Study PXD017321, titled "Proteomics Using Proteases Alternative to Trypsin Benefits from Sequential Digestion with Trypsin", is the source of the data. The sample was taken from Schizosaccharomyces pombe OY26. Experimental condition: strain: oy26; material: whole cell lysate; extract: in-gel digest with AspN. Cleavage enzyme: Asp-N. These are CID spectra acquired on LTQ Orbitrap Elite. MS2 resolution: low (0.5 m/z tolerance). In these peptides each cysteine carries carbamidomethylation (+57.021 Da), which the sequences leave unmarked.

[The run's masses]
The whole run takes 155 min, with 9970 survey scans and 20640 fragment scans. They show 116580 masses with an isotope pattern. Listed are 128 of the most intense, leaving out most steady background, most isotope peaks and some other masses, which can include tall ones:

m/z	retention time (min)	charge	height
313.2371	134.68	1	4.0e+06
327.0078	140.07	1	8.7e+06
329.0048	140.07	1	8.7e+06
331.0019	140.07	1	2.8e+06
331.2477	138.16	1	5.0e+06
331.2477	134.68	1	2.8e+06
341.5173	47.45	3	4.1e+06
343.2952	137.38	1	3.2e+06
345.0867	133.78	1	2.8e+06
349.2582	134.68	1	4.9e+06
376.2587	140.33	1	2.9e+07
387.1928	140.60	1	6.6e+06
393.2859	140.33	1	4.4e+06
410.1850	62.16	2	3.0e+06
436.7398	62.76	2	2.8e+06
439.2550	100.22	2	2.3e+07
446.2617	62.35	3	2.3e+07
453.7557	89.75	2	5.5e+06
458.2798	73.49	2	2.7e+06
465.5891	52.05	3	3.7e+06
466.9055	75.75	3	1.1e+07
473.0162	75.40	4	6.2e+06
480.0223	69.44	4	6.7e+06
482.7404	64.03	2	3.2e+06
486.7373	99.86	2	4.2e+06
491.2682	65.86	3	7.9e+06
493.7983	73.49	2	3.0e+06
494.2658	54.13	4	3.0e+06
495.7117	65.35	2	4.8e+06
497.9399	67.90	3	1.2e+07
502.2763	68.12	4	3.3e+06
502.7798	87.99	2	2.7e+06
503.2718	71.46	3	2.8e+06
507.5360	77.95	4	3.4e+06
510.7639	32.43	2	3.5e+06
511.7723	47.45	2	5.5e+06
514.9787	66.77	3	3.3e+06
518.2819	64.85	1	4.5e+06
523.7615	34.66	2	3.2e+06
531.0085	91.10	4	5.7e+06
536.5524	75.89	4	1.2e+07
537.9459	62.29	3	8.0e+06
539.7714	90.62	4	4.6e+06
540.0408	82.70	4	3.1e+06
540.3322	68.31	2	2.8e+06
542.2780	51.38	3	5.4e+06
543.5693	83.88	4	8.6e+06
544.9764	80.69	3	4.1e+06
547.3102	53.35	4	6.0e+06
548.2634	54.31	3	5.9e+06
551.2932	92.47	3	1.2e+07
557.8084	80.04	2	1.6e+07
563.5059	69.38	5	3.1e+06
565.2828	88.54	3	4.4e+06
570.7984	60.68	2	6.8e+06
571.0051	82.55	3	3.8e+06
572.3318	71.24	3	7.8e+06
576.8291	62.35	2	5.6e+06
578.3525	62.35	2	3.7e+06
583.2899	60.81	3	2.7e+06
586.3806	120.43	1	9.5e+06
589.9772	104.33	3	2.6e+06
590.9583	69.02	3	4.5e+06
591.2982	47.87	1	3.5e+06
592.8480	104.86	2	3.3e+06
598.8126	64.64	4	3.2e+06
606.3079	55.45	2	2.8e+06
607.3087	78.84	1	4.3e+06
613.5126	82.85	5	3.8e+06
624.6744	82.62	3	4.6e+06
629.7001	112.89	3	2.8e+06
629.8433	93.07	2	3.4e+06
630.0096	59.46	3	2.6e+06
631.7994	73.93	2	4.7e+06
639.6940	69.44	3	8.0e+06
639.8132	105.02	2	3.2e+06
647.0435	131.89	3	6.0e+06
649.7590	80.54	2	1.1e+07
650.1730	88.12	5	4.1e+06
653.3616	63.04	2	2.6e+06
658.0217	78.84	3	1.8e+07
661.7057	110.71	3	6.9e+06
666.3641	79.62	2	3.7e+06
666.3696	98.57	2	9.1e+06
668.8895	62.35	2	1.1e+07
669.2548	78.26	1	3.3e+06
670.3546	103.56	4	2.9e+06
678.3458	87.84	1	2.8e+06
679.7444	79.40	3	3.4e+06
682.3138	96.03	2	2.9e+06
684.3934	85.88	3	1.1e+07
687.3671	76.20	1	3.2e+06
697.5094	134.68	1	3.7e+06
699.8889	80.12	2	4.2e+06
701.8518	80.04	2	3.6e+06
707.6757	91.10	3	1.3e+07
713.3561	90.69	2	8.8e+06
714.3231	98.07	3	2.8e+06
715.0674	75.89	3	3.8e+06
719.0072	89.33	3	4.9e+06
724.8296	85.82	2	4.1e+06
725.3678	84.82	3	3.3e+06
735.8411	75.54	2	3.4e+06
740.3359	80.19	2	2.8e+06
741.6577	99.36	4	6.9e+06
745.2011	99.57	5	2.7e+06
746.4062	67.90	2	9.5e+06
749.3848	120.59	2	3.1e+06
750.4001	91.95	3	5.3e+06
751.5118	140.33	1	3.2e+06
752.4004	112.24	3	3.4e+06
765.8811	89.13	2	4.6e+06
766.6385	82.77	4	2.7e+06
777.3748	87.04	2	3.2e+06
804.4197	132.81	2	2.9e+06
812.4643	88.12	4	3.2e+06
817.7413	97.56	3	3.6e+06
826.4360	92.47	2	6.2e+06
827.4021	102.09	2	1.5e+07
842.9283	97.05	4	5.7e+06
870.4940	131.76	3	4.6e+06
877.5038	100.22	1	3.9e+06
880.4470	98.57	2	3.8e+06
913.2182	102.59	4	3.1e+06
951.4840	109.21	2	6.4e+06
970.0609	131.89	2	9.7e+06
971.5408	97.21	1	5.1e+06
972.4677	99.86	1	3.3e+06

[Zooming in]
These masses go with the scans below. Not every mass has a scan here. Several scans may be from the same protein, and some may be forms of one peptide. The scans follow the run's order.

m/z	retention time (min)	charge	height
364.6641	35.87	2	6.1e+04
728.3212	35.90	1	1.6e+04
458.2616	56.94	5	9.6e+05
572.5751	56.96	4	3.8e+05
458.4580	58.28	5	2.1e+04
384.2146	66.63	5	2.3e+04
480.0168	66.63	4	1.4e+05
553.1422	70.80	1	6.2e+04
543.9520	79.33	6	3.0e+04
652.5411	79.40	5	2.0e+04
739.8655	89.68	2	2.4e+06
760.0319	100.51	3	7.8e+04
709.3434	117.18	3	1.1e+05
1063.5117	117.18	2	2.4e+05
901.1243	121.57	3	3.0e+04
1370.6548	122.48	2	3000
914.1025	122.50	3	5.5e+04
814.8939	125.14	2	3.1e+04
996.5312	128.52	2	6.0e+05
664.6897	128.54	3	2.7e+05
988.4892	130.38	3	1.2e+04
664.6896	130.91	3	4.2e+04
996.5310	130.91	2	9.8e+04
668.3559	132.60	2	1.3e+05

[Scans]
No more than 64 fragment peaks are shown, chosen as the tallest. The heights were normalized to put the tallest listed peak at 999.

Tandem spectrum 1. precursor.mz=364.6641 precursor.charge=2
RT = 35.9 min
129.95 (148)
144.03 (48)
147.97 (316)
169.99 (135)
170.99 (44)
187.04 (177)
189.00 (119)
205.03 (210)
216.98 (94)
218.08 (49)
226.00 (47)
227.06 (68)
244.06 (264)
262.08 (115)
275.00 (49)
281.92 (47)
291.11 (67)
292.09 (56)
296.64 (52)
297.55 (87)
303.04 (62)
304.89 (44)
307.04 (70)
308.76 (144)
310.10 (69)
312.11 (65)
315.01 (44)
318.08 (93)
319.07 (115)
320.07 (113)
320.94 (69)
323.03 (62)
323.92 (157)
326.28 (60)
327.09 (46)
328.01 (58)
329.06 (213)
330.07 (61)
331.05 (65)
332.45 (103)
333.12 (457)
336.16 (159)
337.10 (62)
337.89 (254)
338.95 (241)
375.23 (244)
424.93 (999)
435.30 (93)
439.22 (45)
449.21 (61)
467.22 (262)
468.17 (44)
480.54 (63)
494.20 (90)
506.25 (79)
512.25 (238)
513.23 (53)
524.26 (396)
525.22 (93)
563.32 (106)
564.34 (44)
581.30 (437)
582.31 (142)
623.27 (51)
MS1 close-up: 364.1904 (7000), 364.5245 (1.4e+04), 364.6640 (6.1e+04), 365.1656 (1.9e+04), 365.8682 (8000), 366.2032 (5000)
Candidate: DTHLGGE [99%]
Protein: Probable heat shock protein ssa2 (ssa2, O59855) (or a close relative)
Peak identities: y1+ (147.97) | y2-H2O+ (187.04) | a2+ (189.00) | y2+ (205.03) | b2+ (216.98) | y3-H2O+ (244.06) | y3+ (262.08) | b3-H2O+ (336.16) | y4+ (375.23) | a4+ (439.22) | b4-H2O+ (449.21) | b4+ (467.22) | b4+ 13C (468.17) | y5-H2O+ (494.20) | b5-H2O+ (506.25) | y5+ (512.25) | y5+ 13C (513.23) | b5+ (524.26) | b5+ 13C (525.22) | b6-H2O+ (563.32) | b6-H2O+ 13C (564.34) | b6+ (581.30) | b6+ 13C (582.31)

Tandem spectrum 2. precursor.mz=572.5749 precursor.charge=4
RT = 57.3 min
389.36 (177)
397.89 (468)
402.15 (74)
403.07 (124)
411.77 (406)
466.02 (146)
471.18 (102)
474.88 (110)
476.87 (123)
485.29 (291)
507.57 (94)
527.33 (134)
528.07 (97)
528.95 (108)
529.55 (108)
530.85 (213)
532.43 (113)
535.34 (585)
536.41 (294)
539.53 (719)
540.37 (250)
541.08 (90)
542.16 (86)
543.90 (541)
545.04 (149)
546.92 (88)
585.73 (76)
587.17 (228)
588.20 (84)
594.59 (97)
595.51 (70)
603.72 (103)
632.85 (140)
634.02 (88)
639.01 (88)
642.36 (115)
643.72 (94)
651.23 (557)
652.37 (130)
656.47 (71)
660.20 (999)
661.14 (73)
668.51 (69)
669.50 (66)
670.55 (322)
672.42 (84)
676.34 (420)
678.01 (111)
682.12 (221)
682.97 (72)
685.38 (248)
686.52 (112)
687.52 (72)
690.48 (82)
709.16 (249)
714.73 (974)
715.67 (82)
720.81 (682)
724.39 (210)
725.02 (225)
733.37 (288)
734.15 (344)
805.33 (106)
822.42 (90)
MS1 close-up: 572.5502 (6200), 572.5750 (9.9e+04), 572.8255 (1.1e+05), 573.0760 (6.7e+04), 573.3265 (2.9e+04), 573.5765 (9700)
Candidate: DSRLVNHFIQEFKRKNKK [99%]
Protein: Probable heat shock protein ssa2 (ssa2, O59855)
Peak identities: y3+ (389.36) | b7++ (411.77) | y12+++ (535.34) | y5-NH3+ (656.47) | y10++ (660.20) | b11++ (670.55) | b6+ (685.38) | b6+ 13C (686.52) | b17+++ (714.73) | y11++ (733.37) | b7+ (822.42)

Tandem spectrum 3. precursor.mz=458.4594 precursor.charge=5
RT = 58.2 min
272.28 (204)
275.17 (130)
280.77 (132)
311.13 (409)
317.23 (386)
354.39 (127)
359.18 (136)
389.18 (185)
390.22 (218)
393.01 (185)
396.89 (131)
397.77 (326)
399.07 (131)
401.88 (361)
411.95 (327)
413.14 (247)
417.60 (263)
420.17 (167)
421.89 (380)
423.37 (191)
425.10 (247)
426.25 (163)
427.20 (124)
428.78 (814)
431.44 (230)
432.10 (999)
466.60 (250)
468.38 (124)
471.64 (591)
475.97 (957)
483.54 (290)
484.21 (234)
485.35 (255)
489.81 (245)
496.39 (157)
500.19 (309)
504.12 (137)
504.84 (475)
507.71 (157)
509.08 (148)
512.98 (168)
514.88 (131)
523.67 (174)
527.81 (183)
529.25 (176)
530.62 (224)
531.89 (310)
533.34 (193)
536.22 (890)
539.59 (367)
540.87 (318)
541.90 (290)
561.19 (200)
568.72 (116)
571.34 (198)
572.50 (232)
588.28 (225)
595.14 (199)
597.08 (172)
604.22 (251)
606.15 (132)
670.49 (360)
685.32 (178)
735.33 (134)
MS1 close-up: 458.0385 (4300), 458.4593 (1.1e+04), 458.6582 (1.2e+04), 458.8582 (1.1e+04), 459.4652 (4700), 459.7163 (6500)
Compared with scan 2, the neutral mass is about 0.99 Da heavier. Recurring here: scan 2's b6+, b7++ and b11++.
Candidate: DSRLVNHFIQEFKRKN[Deamidated]KK [70%]; DSRLVNHFIQEFKR[Deamidated]KNKK [15%]; DSRLVNHFIQ[Deamidated]EFKRKNKK [5%]
Same sequence; the site is what is uncertain.
Protein: Probable heat shock protein ssa2 (ssa2, O59855)
Peak identities under the best match: y2+ (275.17) | b3+ (359.18) | y3+ (390.22) | y6++ (401.88) | b7++ (411.95) | b8++ (485.35) | b5+ (571.34) | b11++ (670.49) | b6+ (685.32)

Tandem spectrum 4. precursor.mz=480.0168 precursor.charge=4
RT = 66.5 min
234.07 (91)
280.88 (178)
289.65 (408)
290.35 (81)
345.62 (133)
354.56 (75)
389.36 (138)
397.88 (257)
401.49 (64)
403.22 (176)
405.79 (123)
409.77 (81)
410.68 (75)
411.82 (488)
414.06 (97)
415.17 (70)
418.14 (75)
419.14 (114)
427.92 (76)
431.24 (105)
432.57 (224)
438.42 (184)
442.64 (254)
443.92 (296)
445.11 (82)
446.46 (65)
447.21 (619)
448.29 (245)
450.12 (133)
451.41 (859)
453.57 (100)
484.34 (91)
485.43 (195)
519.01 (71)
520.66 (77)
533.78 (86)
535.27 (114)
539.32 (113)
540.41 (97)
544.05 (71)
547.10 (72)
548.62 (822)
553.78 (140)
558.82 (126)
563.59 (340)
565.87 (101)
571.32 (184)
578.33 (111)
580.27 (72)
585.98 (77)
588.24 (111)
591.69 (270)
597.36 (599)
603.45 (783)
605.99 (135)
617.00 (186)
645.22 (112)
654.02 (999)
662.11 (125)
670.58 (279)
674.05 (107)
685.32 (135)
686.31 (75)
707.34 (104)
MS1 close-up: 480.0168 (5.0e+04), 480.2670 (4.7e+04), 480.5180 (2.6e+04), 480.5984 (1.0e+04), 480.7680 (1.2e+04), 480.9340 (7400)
Compared with scan 2, this peptide measures about 370.23 Da lighter. Recurring here: that scan's b6+ and b11++. Moved by the same mass, divided by the ion's charge: scan 2's y11++ to 548.62 (y8++ here).
Candidate: DSRLVNHFIQEFKRK [99%]
Protein: Probable heat shock protein ssa2 (ssa2, O59855)
Peak identities: y4++ (289.65) | b7++ or y9+++ (411.82) | y3+ (431.24) | b8++ (485.43) | y8++ (548.62) | b5+ (571.32) | y4+ (578.33) | b10++ (605.99) | y9++ (617.00) | b11++ (670.58) | y10++ (674.05) | b6+ (685.32) | b6+ 13C (686.31) | y5+ (707.34)

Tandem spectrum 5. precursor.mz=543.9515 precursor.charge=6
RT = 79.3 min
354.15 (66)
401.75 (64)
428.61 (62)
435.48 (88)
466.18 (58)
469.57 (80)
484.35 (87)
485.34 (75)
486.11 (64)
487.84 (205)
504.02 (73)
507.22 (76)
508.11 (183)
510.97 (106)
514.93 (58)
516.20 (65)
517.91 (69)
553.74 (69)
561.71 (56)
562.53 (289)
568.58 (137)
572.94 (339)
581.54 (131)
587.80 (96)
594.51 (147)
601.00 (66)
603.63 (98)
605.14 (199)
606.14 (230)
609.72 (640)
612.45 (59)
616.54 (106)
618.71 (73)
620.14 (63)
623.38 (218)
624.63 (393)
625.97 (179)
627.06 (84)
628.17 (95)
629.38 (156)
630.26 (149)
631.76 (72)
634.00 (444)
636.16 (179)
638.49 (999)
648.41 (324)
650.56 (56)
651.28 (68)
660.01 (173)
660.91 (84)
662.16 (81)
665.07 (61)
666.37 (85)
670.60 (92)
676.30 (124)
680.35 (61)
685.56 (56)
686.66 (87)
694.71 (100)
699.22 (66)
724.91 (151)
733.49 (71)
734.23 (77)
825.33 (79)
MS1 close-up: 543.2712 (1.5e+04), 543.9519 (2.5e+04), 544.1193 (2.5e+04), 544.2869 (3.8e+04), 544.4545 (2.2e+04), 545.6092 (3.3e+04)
Candidate: DTHLGGEDFDSRLVNHFIQEFKRKNKK [90%]
Protein: Probable heat shock protein ssa2 (ssa2, O59855)
Peak identities: b3+ (354.15) | b11++ (587.80) | y10++ (660.01) | b8+ (825.33)

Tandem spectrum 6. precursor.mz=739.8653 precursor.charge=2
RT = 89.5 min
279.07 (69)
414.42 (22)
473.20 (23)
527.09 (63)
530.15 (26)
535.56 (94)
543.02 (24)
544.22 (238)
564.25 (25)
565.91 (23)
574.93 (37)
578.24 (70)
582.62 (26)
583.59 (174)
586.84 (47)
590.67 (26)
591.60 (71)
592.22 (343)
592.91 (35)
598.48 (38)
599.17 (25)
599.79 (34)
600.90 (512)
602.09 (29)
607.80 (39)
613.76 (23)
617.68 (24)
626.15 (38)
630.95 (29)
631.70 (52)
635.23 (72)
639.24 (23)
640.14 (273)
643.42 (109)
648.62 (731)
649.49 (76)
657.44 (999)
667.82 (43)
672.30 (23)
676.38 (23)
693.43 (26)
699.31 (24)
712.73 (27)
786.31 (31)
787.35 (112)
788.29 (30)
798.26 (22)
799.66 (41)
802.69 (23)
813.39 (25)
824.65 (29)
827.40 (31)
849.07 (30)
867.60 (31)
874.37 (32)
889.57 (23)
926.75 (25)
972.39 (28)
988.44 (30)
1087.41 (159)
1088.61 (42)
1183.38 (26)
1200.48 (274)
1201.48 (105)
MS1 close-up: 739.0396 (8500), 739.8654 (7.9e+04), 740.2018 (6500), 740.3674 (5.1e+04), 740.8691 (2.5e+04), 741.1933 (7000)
Candidate: DRSNQGESNVLIF [99%]
Protein: Probable heat shock protein ssa2 (ssa2, O59855)
Peak identities: y2+ (279.07) | b10++ (544.22) | b11++ (600.90) | b6-H2O+ (640.14) | b12++ (657.44) | b7+ (787.35) | b7+ 13C (788.29) | b8+ (874.37) | b10+ (1087.41) | b10+ 13C (1088.61) | b11-NH3+ (1183.38) | b11+ (1200.48) | b11+ 13C (1201.48)

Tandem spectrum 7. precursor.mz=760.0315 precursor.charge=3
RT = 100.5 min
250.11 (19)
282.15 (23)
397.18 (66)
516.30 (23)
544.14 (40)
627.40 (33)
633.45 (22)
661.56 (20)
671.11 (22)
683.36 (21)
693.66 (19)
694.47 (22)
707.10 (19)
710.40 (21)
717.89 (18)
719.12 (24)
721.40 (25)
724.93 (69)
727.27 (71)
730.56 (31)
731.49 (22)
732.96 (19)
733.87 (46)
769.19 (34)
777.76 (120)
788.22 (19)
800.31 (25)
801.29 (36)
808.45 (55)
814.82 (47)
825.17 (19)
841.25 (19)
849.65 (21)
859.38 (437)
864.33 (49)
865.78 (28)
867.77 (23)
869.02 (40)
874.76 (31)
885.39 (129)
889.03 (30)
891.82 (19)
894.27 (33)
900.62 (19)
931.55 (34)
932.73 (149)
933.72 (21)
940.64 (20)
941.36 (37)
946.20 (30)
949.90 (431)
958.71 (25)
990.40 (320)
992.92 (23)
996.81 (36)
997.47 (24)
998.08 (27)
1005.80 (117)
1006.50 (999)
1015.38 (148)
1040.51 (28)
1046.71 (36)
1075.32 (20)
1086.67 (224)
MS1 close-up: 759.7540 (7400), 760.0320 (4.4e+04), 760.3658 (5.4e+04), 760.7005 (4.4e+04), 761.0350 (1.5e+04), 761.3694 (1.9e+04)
Candidate: EGIDFYTSITRARFEELCA [99%]
Protein: Probable heat shock protein ssa2 (ssa2, O59855) (or a close relative)
Peak identities: b3-H2O+ (282.15) | b4-H2O+ (397.18) | y11++ (683.36) | y13++ (777.76) | b7-H2O+ (808.45) | y14++ (859.38) | y15++ (932.73) | b16-H2O++ or b16-NH3++ (949.90) | b16++ (958.71) | y16++ (990.40) | b17-H2O++ (1005.80) | b17++ (1015.38) | y17++ (1046.71)

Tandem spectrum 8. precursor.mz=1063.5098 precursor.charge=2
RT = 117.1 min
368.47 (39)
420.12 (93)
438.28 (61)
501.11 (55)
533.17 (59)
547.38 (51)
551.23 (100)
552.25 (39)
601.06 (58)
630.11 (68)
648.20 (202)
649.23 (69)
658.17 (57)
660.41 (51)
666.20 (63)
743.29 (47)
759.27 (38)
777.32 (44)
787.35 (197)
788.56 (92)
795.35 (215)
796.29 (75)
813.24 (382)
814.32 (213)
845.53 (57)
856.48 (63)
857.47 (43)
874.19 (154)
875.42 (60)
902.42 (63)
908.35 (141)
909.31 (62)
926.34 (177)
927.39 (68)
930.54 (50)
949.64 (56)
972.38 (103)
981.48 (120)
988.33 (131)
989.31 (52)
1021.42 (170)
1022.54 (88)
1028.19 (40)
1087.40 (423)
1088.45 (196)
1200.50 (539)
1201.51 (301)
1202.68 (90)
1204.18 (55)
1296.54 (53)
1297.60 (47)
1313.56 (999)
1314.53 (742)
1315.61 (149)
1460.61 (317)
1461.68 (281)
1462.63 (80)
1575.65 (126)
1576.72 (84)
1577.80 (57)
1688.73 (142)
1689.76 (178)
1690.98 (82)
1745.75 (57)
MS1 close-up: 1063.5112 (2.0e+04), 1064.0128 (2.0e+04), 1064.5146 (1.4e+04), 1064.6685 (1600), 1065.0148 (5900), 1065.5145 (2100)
Relative to scan 6, the neutral mass is about 647.29 Da heavier. Recurring here: that scan's b7+, b8+, b10+ and b11+. Shifted by that mass: scan 6's y2+ to 926.34 (y9+ here).
Candidate: DRSNQGESNVLIFDLGGGTF [99%]
Protein: Probable heat shock protein ssa2 (ssa2, O59855)
Peak identities: y5-H2O+ (420.12) | y5+ (438.28) | y6-H2O+ (533.17) | y6+ (551.23) | y6+ 13C (552.25) | b5+ (601.06) | a6+ (630.11) | y7-H2O+ (648.20) | b6+ (658.17) | y7+ (666.20) | a7+ (759.27) | b7+ (787.35) | y8-H2O+ (795.35) | y8+ (813.24) | y8+ 13C (814.32) | b8+ (874.19) | y9-H2O+ (908.35) | y9+ (926.34) | y9+ 13C (927.39) | b9+ (988.33) | b9+ 13C (989.31) | y10-H2O+ (1021.42) | y10-H2O+ 13C (1022.54) | b10+ (1087.40) | b10+ 13C (1088.45) | b11+ (1200.50) | b11+ 13C (1201.51) | b12-NH3+ (1296.54) | b12-NH3+ 13C (1297.60) | b12+ (1313.56) | b12+ 13C (1314.53) | b13+ (1460.61) | b13+ 13C (1461.68) | b14+ (1575.65) | b14+ 13C (1576.72) | b15+ (1688.73) | b15+ 13C (1689.76) | b16+ (1745.75)

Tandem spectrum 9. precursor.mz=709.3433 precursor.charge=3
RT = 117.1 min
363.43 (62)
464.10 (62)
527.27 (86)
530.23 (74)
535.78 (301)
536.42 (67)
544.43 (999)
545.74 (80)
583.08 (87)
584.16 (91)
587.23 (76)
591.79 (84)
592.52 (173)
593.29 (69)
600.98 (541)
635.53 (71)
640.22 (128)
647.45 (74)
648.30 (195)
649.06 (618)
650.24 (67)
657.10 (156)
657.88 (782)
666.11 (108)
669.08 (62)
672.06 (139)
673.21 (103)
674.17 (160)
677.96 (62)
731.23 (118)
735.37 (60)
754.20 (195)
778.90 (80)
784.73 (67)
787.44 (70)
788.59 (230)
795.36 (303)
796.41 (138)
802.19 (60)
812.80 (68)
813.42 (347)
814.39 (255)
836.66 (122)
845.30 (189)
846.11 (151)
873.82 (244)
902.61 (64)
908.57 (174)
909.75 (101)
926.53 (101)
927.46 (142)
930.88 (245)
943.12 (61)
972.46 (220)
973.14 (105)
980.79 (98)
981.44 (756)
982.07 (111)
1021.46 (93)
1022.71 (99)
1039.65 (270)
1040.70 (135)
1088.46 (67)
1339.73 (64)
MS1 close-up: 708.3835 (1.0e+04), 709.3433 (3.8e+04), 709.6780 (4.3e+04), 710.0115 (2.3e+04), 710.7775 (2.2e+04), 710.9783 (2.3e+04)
Same neutral mass as scan 8, in a different charge state and at about the same time. The peaks in common include scan 8's b7+, y7+, y8+ and y9+.
Candidate: DRSNQGESNVLIFDLGGGTF [99%]
Protein: Probable heat shock protein ssa2 (ssa2, O59855)
Peak identities: b10++ (544.43) | b5-H2O+ (583.08) | b5-NH3+ (584.16) | b11-H2O++ (591.79) | b11++ or b5+ (600.98) | b6-H2O+ (640.22) | b12-H2O++ or y7-H2O+ (648.30) | b12++ (657.10) | y7+ (666.11) | b13++ (731.23) | b7+ (787.44) | b14++ (788.59) | y8-H2O+ (795.36) | y8-H2O+ 13C (796.41) | y8+ (813.42) | b15++ (845.30) | b16++ (873.82) | y9+ (926.53) | b18++ (930.88) | b19++ (981.44) | y13+ (1339.73)

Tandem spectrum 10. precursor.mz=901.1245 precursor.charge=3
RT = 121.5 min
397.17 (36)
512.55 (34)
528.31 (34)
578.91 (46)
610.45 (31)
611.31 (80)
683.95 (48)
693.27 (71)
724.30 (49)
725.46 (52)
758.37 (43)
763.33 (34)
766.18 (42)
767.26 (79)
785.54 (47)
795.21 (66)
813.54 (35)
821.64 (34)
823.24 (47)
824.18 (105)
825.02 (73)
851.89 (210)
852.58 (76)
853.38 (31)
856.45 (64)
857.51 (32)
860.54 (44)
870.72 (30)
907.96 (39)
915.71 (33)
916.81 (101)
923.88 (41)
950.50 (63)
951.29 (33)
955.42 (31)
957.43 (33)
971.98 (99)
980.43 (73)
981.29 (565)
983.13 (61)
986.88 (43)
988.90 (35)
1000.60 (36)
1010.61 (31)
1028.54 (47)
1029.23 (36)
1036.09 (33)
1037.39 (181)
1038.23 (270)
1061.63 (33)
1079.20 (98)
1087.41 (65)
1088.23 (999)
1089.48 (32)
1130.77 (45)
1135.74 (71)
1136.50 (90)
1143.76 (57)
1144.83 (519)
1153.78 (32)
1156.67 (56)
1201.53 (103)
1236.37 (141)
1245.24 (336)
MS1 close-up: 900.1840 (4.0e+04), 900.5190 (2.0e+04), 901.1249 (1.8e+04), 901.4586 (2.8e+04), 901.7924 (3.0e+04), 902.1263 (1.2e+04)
Candidate: DVSLLTIEEGIFEVKATAGDTHLGGE [99%]
Protein: Probable heat shock protein ssa2 (ssa2, O59855) (or a close relative)
Peak identities: b4-H2O+ (397.17) | b5+ (528.31) | y24-H2O+++ or y24-NH3+++ (824.18) | y17++ (851.89) | y9+ (856.45) | y9+ 13C (857.51) | y10+ (957.43) | y19++ (980.43) | b9+ (1000.60) | y20++ (1037.39) | y12+ (1156.67)

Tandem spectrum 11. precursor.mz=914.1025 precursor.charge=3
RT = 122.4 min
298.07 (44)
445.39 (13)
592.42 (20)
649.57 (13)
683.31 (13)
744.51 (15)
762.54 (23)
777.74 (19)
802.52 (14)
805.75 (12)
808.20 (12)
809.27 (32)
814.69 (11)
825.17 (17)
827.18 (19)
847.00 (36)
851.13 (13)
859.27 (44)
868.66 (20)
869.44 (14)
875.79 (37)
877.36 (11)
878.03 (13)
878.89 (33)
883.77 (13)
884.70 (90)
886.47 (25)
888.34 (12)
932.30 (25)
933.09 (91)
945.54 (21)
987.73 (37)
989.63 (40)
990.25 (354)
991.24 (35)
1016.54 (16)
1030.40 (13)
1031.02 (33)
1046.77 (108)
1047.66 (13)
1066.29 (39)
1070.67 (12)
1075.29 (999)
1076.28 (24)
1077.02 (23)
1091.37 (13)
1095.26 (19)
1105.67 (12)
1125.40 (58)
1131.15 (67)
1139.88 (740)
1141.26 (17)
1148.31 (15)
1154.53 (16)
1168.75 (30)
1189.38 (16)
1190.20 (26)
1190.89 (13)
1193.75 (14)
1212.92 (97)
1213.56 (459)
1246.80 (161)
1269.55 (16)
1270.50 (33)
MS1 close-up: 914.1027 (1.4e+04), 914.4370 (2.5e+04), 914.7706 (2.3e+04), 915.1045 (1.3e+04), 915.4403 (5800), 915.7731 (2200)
Candidate: DSLFEGIDFYTSITRARFEELCA [99%]
Protein: Probable heat shock protein ssa2 (ssa2, O59855)
Peak identities: b3-H2O+ (298.07) | b7+ (762.54) | y20+++ (809.27) | y21+++ (847.00) | b22+++ (884.70) | y16++ (990.25) | y17++ (1046.77) | y18++ (1075.29) | y19++ (1139.88) | y20++ (1213.56) | b11-H2O+ (1270.50)

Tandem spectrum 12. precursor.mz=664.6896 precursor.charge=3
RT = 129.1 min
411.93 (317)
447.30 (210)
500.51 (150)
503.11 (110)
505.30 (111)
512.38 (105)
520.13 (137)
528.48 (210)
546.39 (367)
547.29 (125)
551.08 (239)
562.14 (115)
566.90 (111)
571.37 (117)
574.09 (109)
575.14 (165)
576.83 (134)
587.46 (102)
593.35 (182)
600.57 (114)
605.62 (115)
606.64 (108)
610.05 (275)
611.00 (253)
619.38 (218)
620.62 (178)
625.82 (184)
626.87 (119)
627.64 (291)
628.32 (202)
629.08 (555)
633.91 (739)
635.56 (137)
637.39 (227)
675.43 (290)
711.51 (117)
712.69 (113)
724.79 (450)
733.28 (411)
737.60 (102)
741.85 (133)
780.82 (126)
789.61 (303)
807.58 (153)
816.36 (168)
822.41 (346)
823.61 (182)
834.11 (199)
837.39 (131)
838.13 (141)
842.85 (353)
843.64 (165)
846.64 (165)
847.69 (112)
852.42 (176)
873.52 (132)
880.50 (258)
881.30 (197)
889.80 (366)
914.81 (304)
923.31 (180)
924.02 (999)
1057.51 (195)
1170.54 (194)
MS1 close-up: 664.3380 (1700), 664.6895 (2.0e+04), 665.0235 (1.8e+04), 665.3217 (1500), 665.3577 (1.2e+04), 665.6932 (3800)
Candidate: DVSLLTIEEGIFEVKATAG [99%]
Protein: Probable heat shock protein ssa2 (ssa2, O59855) (or a close relative)
Peak identities: y8++ (411.93) | y5+ (447.30) | y6+ (546.39) | y6+ 13C (547.29) | y12++ (625.82) | y7+ (675.43) | y14++ (733.28) | y15++ (789.61) | y8+ (822.41) | y17++ (889.80) | b10+ (1057.51)

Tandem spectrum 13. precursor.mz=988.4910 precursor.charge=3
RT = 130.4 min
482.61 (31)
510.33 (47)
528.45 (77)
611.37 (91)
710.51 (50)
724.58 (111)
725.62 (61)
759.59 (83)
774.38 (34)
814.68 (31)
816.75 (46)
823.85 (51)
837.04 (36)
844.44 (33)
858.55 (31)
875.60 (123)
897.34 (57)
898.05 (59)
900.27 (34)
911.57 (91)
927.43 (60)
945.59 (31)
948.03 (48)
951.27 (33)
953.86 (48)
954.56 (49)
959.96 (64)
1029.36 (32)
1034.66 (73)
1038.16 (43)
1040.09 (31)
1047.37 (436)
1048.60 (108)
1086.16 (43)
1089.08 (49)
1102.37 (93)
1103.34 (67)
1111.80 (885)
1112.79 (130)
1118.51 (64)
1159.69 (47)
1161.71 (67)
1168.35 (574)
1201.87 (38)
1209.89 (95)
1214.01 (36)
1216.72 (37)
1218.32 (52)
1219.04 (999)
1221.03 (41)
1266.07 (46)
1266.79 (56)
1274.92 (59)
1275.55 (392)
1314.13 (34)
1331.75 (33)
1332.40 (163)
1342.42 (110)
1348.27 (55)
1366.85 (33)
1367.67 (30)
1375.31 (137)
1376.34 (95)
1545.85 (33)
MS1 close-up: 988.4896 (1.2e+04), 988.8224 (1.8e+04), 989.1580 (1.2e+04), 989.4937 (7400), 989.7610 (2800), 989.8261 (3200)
Relative to scan 10, this peptide measures about 262.10 Da heavier. Recurring here: scan 10's b5+. Shifted by that mass, divided by the ion's charge: that scan's y9+ to 1118.51 (y11+ here), y19++ to 1111.80 (y21++ here), y20++ to 1168.35 (y22++ here).
Candidate: DVSLLTIEEGIFEVKATAGDTHLGGEDF [99%]
Protein: Probable heat shock protein ssa2 (ssa2, O59855) (or a close relative)
Peak identities: b5-H2O+ (510.33) | b5+ (528.45) | b6-H2O+ (611.37) | b7-H2O+ (724.58) | b7-H2O+ 13C (725.62) | y15++ (759.59) | y7+ (774.38) | y16++ (823.85) | y8+ (875.60) | y26-H2O+++ or y26-NH3+++ (911.57) | y10+ (1047.37) | y21++ (1111.80) | y11+ (1118.51) | y22++ (1168.35) | y23-H2O++ (1209.89) | y23++ (1219.04) | y24++ (1275.55) | y25++ (1331.75) | b26++ (1342.42) | y26++ (1375.31) | b14+ (1545.85)

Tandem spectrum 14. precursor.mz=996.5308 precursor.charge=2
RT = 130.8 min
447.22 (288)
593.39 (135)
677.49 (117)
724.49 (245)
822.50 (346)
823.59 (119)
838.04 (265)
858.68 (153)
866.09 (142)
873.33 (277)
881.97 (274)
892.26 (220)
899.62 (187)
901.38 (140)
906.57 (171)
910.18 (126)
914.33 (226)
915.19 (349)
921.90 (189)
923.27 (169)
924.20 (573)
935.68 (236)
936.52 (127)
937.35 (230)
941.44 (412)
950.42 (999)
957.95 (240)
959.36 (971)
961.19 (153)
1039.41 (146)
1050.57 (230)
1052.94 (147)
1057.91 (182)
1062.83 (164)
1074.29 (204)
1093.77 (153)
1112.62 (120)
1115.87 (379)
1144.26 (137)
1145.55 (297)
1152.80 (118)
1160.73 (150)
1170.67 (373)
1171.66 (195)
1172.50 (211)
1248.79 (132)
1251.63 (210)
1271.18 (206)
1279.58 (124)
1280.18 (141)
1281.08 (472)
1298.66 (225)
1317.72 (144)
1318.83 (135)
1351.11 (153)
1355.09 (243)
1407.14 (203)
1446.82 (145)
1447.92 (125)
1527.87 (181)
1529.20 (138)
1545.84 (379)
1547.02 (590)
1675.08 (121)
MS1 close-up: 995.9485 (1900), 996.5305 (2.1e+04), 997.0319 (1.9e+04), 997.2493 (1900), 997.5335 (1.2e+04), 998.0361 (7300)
Candidate: DVSLLTIEEGIFEVKATAG [90%]
Protein: Probable heat shock protein ssa2 (ssa2, O59855) (or a close relative)
Peak identities: y5+ (447.22) | b7-H2O+ (724.49) | y8+ (822.50) | y8+ 13C (823.59) | y9+ (935.68) | y9+ 13C (936.52) | b18++ (959.36) | b11+ (1170.67) | b11+ 13C (1171.66) | b12+ (1317.72) | b12+ 13C (1318.83) | b13+ or y14-H2O+ (1446.82) | b14-H2O+ (1527.87) | b14+ (1545.84)

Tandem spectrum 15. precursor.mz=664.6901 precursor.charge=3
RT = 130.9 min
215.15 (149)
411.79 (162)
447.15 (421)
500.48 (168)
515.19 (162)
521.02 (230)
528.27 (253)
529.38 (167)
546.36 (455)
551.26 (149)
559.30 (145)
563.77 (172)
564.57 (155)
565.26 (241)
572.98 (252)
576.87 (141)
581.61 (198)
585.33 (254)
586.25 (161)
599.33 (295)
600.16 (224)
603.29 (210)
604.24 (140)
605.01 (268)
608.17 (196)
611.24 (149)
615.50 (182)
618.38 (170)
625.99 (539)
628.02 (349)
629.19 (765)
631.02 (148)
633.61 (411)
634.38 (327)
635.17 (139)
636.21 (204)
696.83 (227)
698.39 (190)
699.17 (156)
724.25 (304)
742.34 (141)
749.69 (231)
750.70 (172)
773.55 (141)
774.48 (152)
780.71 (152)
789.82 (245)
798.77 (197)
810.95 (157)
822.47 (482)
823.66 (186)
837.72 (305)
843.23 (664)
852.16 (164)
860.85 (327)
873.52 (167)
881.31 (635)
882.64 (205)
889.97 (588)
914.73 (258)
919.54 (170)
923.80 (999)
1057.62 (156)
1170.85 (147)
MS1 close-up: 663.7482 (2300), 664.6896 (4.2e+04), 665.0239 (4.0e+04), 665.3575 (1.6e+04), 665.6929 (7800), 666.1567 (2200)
The same precursor as scan 12, but 2 min later. The peaks in common include scan 12's b10+, y5+, y6+, y8+, y8++, y12++, y15++ and y17++.
Candidate: DVSLLTIEEGIFEVKATAG [99%]
Protein: Probable heat shock protein ssa2 (ssa2, O59855) (or a close relative)
Peak identities: b2+ (215.15) | y8++ (411.79) | y5+ (447.15) | b5+ (528.27) | y6+ (546.36) | b11-H2O++ (576.87) | b6-H2O+ (611.24) | y12++ (625.99) | b6+ (629.19) | b7+ (742.34) | b14++ (773.55) | y15++ (789.82) | y8+ (822.47) | y8+ 13C (823.66) | b15++ (837.72) | y17++ (889.97) | b17++ (923.80) | b10+ (1057.62)

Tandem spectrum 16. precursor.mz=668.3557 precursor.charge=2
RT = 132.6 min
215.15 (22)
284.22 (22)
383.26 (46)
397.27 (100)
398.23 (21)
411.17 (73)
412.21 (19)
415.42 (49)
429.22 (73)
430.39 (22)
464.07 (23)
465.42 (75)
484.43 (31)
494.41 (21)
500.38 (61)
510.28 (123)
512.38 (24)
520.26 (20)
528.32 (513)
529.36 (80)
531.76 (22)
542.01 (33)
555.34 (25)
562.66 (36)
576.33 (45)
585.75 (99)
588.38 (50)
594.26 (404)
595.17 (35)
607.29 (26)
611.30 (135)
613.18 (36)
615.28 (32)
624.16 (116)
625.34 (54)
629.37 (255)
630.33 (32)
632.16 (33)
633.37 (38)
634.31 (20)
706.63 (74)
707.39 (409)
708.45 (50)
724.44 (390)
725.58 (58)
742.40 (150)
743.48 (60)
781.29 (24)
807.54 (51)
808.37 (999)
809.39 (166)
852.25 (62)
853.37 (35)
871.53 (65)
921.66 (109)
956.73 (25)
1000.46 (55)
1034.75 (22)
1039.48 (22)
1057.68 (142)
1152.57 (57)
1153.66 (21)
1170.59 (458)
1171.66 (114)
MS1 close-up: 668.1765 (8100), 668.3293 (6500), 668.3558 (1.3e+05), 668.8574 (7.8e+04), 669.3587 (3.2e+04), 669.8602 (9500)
Relative to scan 15, this peptide measures about 656.35 Da lighter. The peaks in common include that scan's b2+, b5+, b6+, b7+ and b10+.
Candidate: DVSLLTIEEGIF [99%]
Protein: Probable heat shock protein ssa2 (ssa2, O59855) (or a close relative)
Peak identities: b2+ (215.15) | b3-H2O+ (284.22) | b4-H2O+ (397.27) | a5+ (500.38) | b5-H2O+ (510.28) | b5+ (528.32) | b5+ 13C (529.36) | y5-H2O+ (576.33) | y5+ (594.26) | y5+ 13C (595.17) | b6-H2O+ (611.30) | b6+ (629.37) | b6+ 13C (630.33) | y6+ (707.39) | y6+ 13C (708.45) | b7-H2O+ (724.44) | b7-H2O+ 13C (725.58) | b7+ (742.40) | b7+ 13C (743.48) | y7+ (808.37) | y7+ 13C (809.39) | b8+ (871.53) | y8+ (921.66) | b9+ (1000.46) | b10-H2O+ (1039.48) | b10+ (1057.68) | b11-H2O+ (1152.57) | b11-H2O+ 13C (1153.66) | b11+ (1170.59) | b11+ 13C (1171.66)

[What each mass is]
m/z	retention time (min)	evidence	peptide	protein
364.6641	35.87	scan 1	DTHLGGE	ssa2 (or a close relative)
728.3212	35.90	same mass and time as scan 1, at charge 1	DTHLGGE	ssa2 (or a close relative)
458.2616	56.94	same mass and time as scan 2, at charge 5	DSRLVNHFIQEFKRKNKK	ssa2
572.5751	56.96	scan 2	DSRLVNHFIQEFKRKNKK	ssa2
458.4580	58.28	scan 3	DSRLVNHFIQEFKRKN[Deamidated]KK (site uncertain)	ssa2
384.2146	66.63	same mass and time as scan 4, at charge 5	DSRLVNHFIQEFKRK	ssa2
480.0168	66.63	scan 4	DSRLVNHFIQEFKRK	ssa2
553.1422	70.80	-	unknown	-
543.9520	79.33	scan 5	DTHLGGEDFDSRLVNHFIQEFKRKNKK	ssa2
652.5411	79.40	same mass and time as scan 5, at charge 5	DTHLGGEDFDSRLVNHFIQEFKRKNKK	ssa2
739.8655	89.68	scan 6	DRSNQGESNVLIF	ssa2
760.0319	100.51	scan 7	EGIDFYTSITRARFEELCA	ssa2 (or a close relative)
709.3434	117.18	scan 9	DRSNQGESNVLIFDLGGGTF	ssa2
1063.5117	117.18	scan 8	DRSNQGESNVLIFDLGGGTF	ssa2
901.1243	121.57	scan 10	DVSLLTIEEGIFEVKATAGDTHLGGE	ssa2 (or a close relative)
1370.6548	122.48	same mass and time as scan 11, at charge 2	DSLFEGIDFYTSITRARFEELCA	ssa2
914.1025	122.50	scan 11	DSLFEGIDFYTSITRARFEELCA	ssa2
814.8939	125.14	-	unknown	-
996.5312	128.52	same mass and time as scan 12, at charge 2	DVSLLTIEEGIFEVKATAG	ssa2 (or a close relative)
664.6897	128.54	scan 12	DVSLLTIEEGIFEVKATAG	ssa2 (or a close relative)
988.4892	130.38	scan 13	DVSLLTIEEGIFEVKATAGDTHLGGEDF	ssa2 (or a close relative)
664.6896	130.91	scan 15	DVSLLTIEEGIFEVKATAG	ssa2 (or a close relative)
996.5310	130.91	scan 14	DVSLLTIEEGIFEVKATAG	ssa2 (or a close relative)
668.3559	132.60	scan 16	DVSLLTIEEGIF	ssa2 (or a close relative)

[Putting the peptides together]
- Scans 1, 2, 3, 4, 5, 6, 7, 8, 9, 10, 11, 12, 13, 14, 15 and 16: 12 peptides of Probable heat shock protein ssa2 (ssa2, O59855). These scans cover residues 184-249 and 283-305 of its 647 residues. 6 of the peptides could also come from a close relative.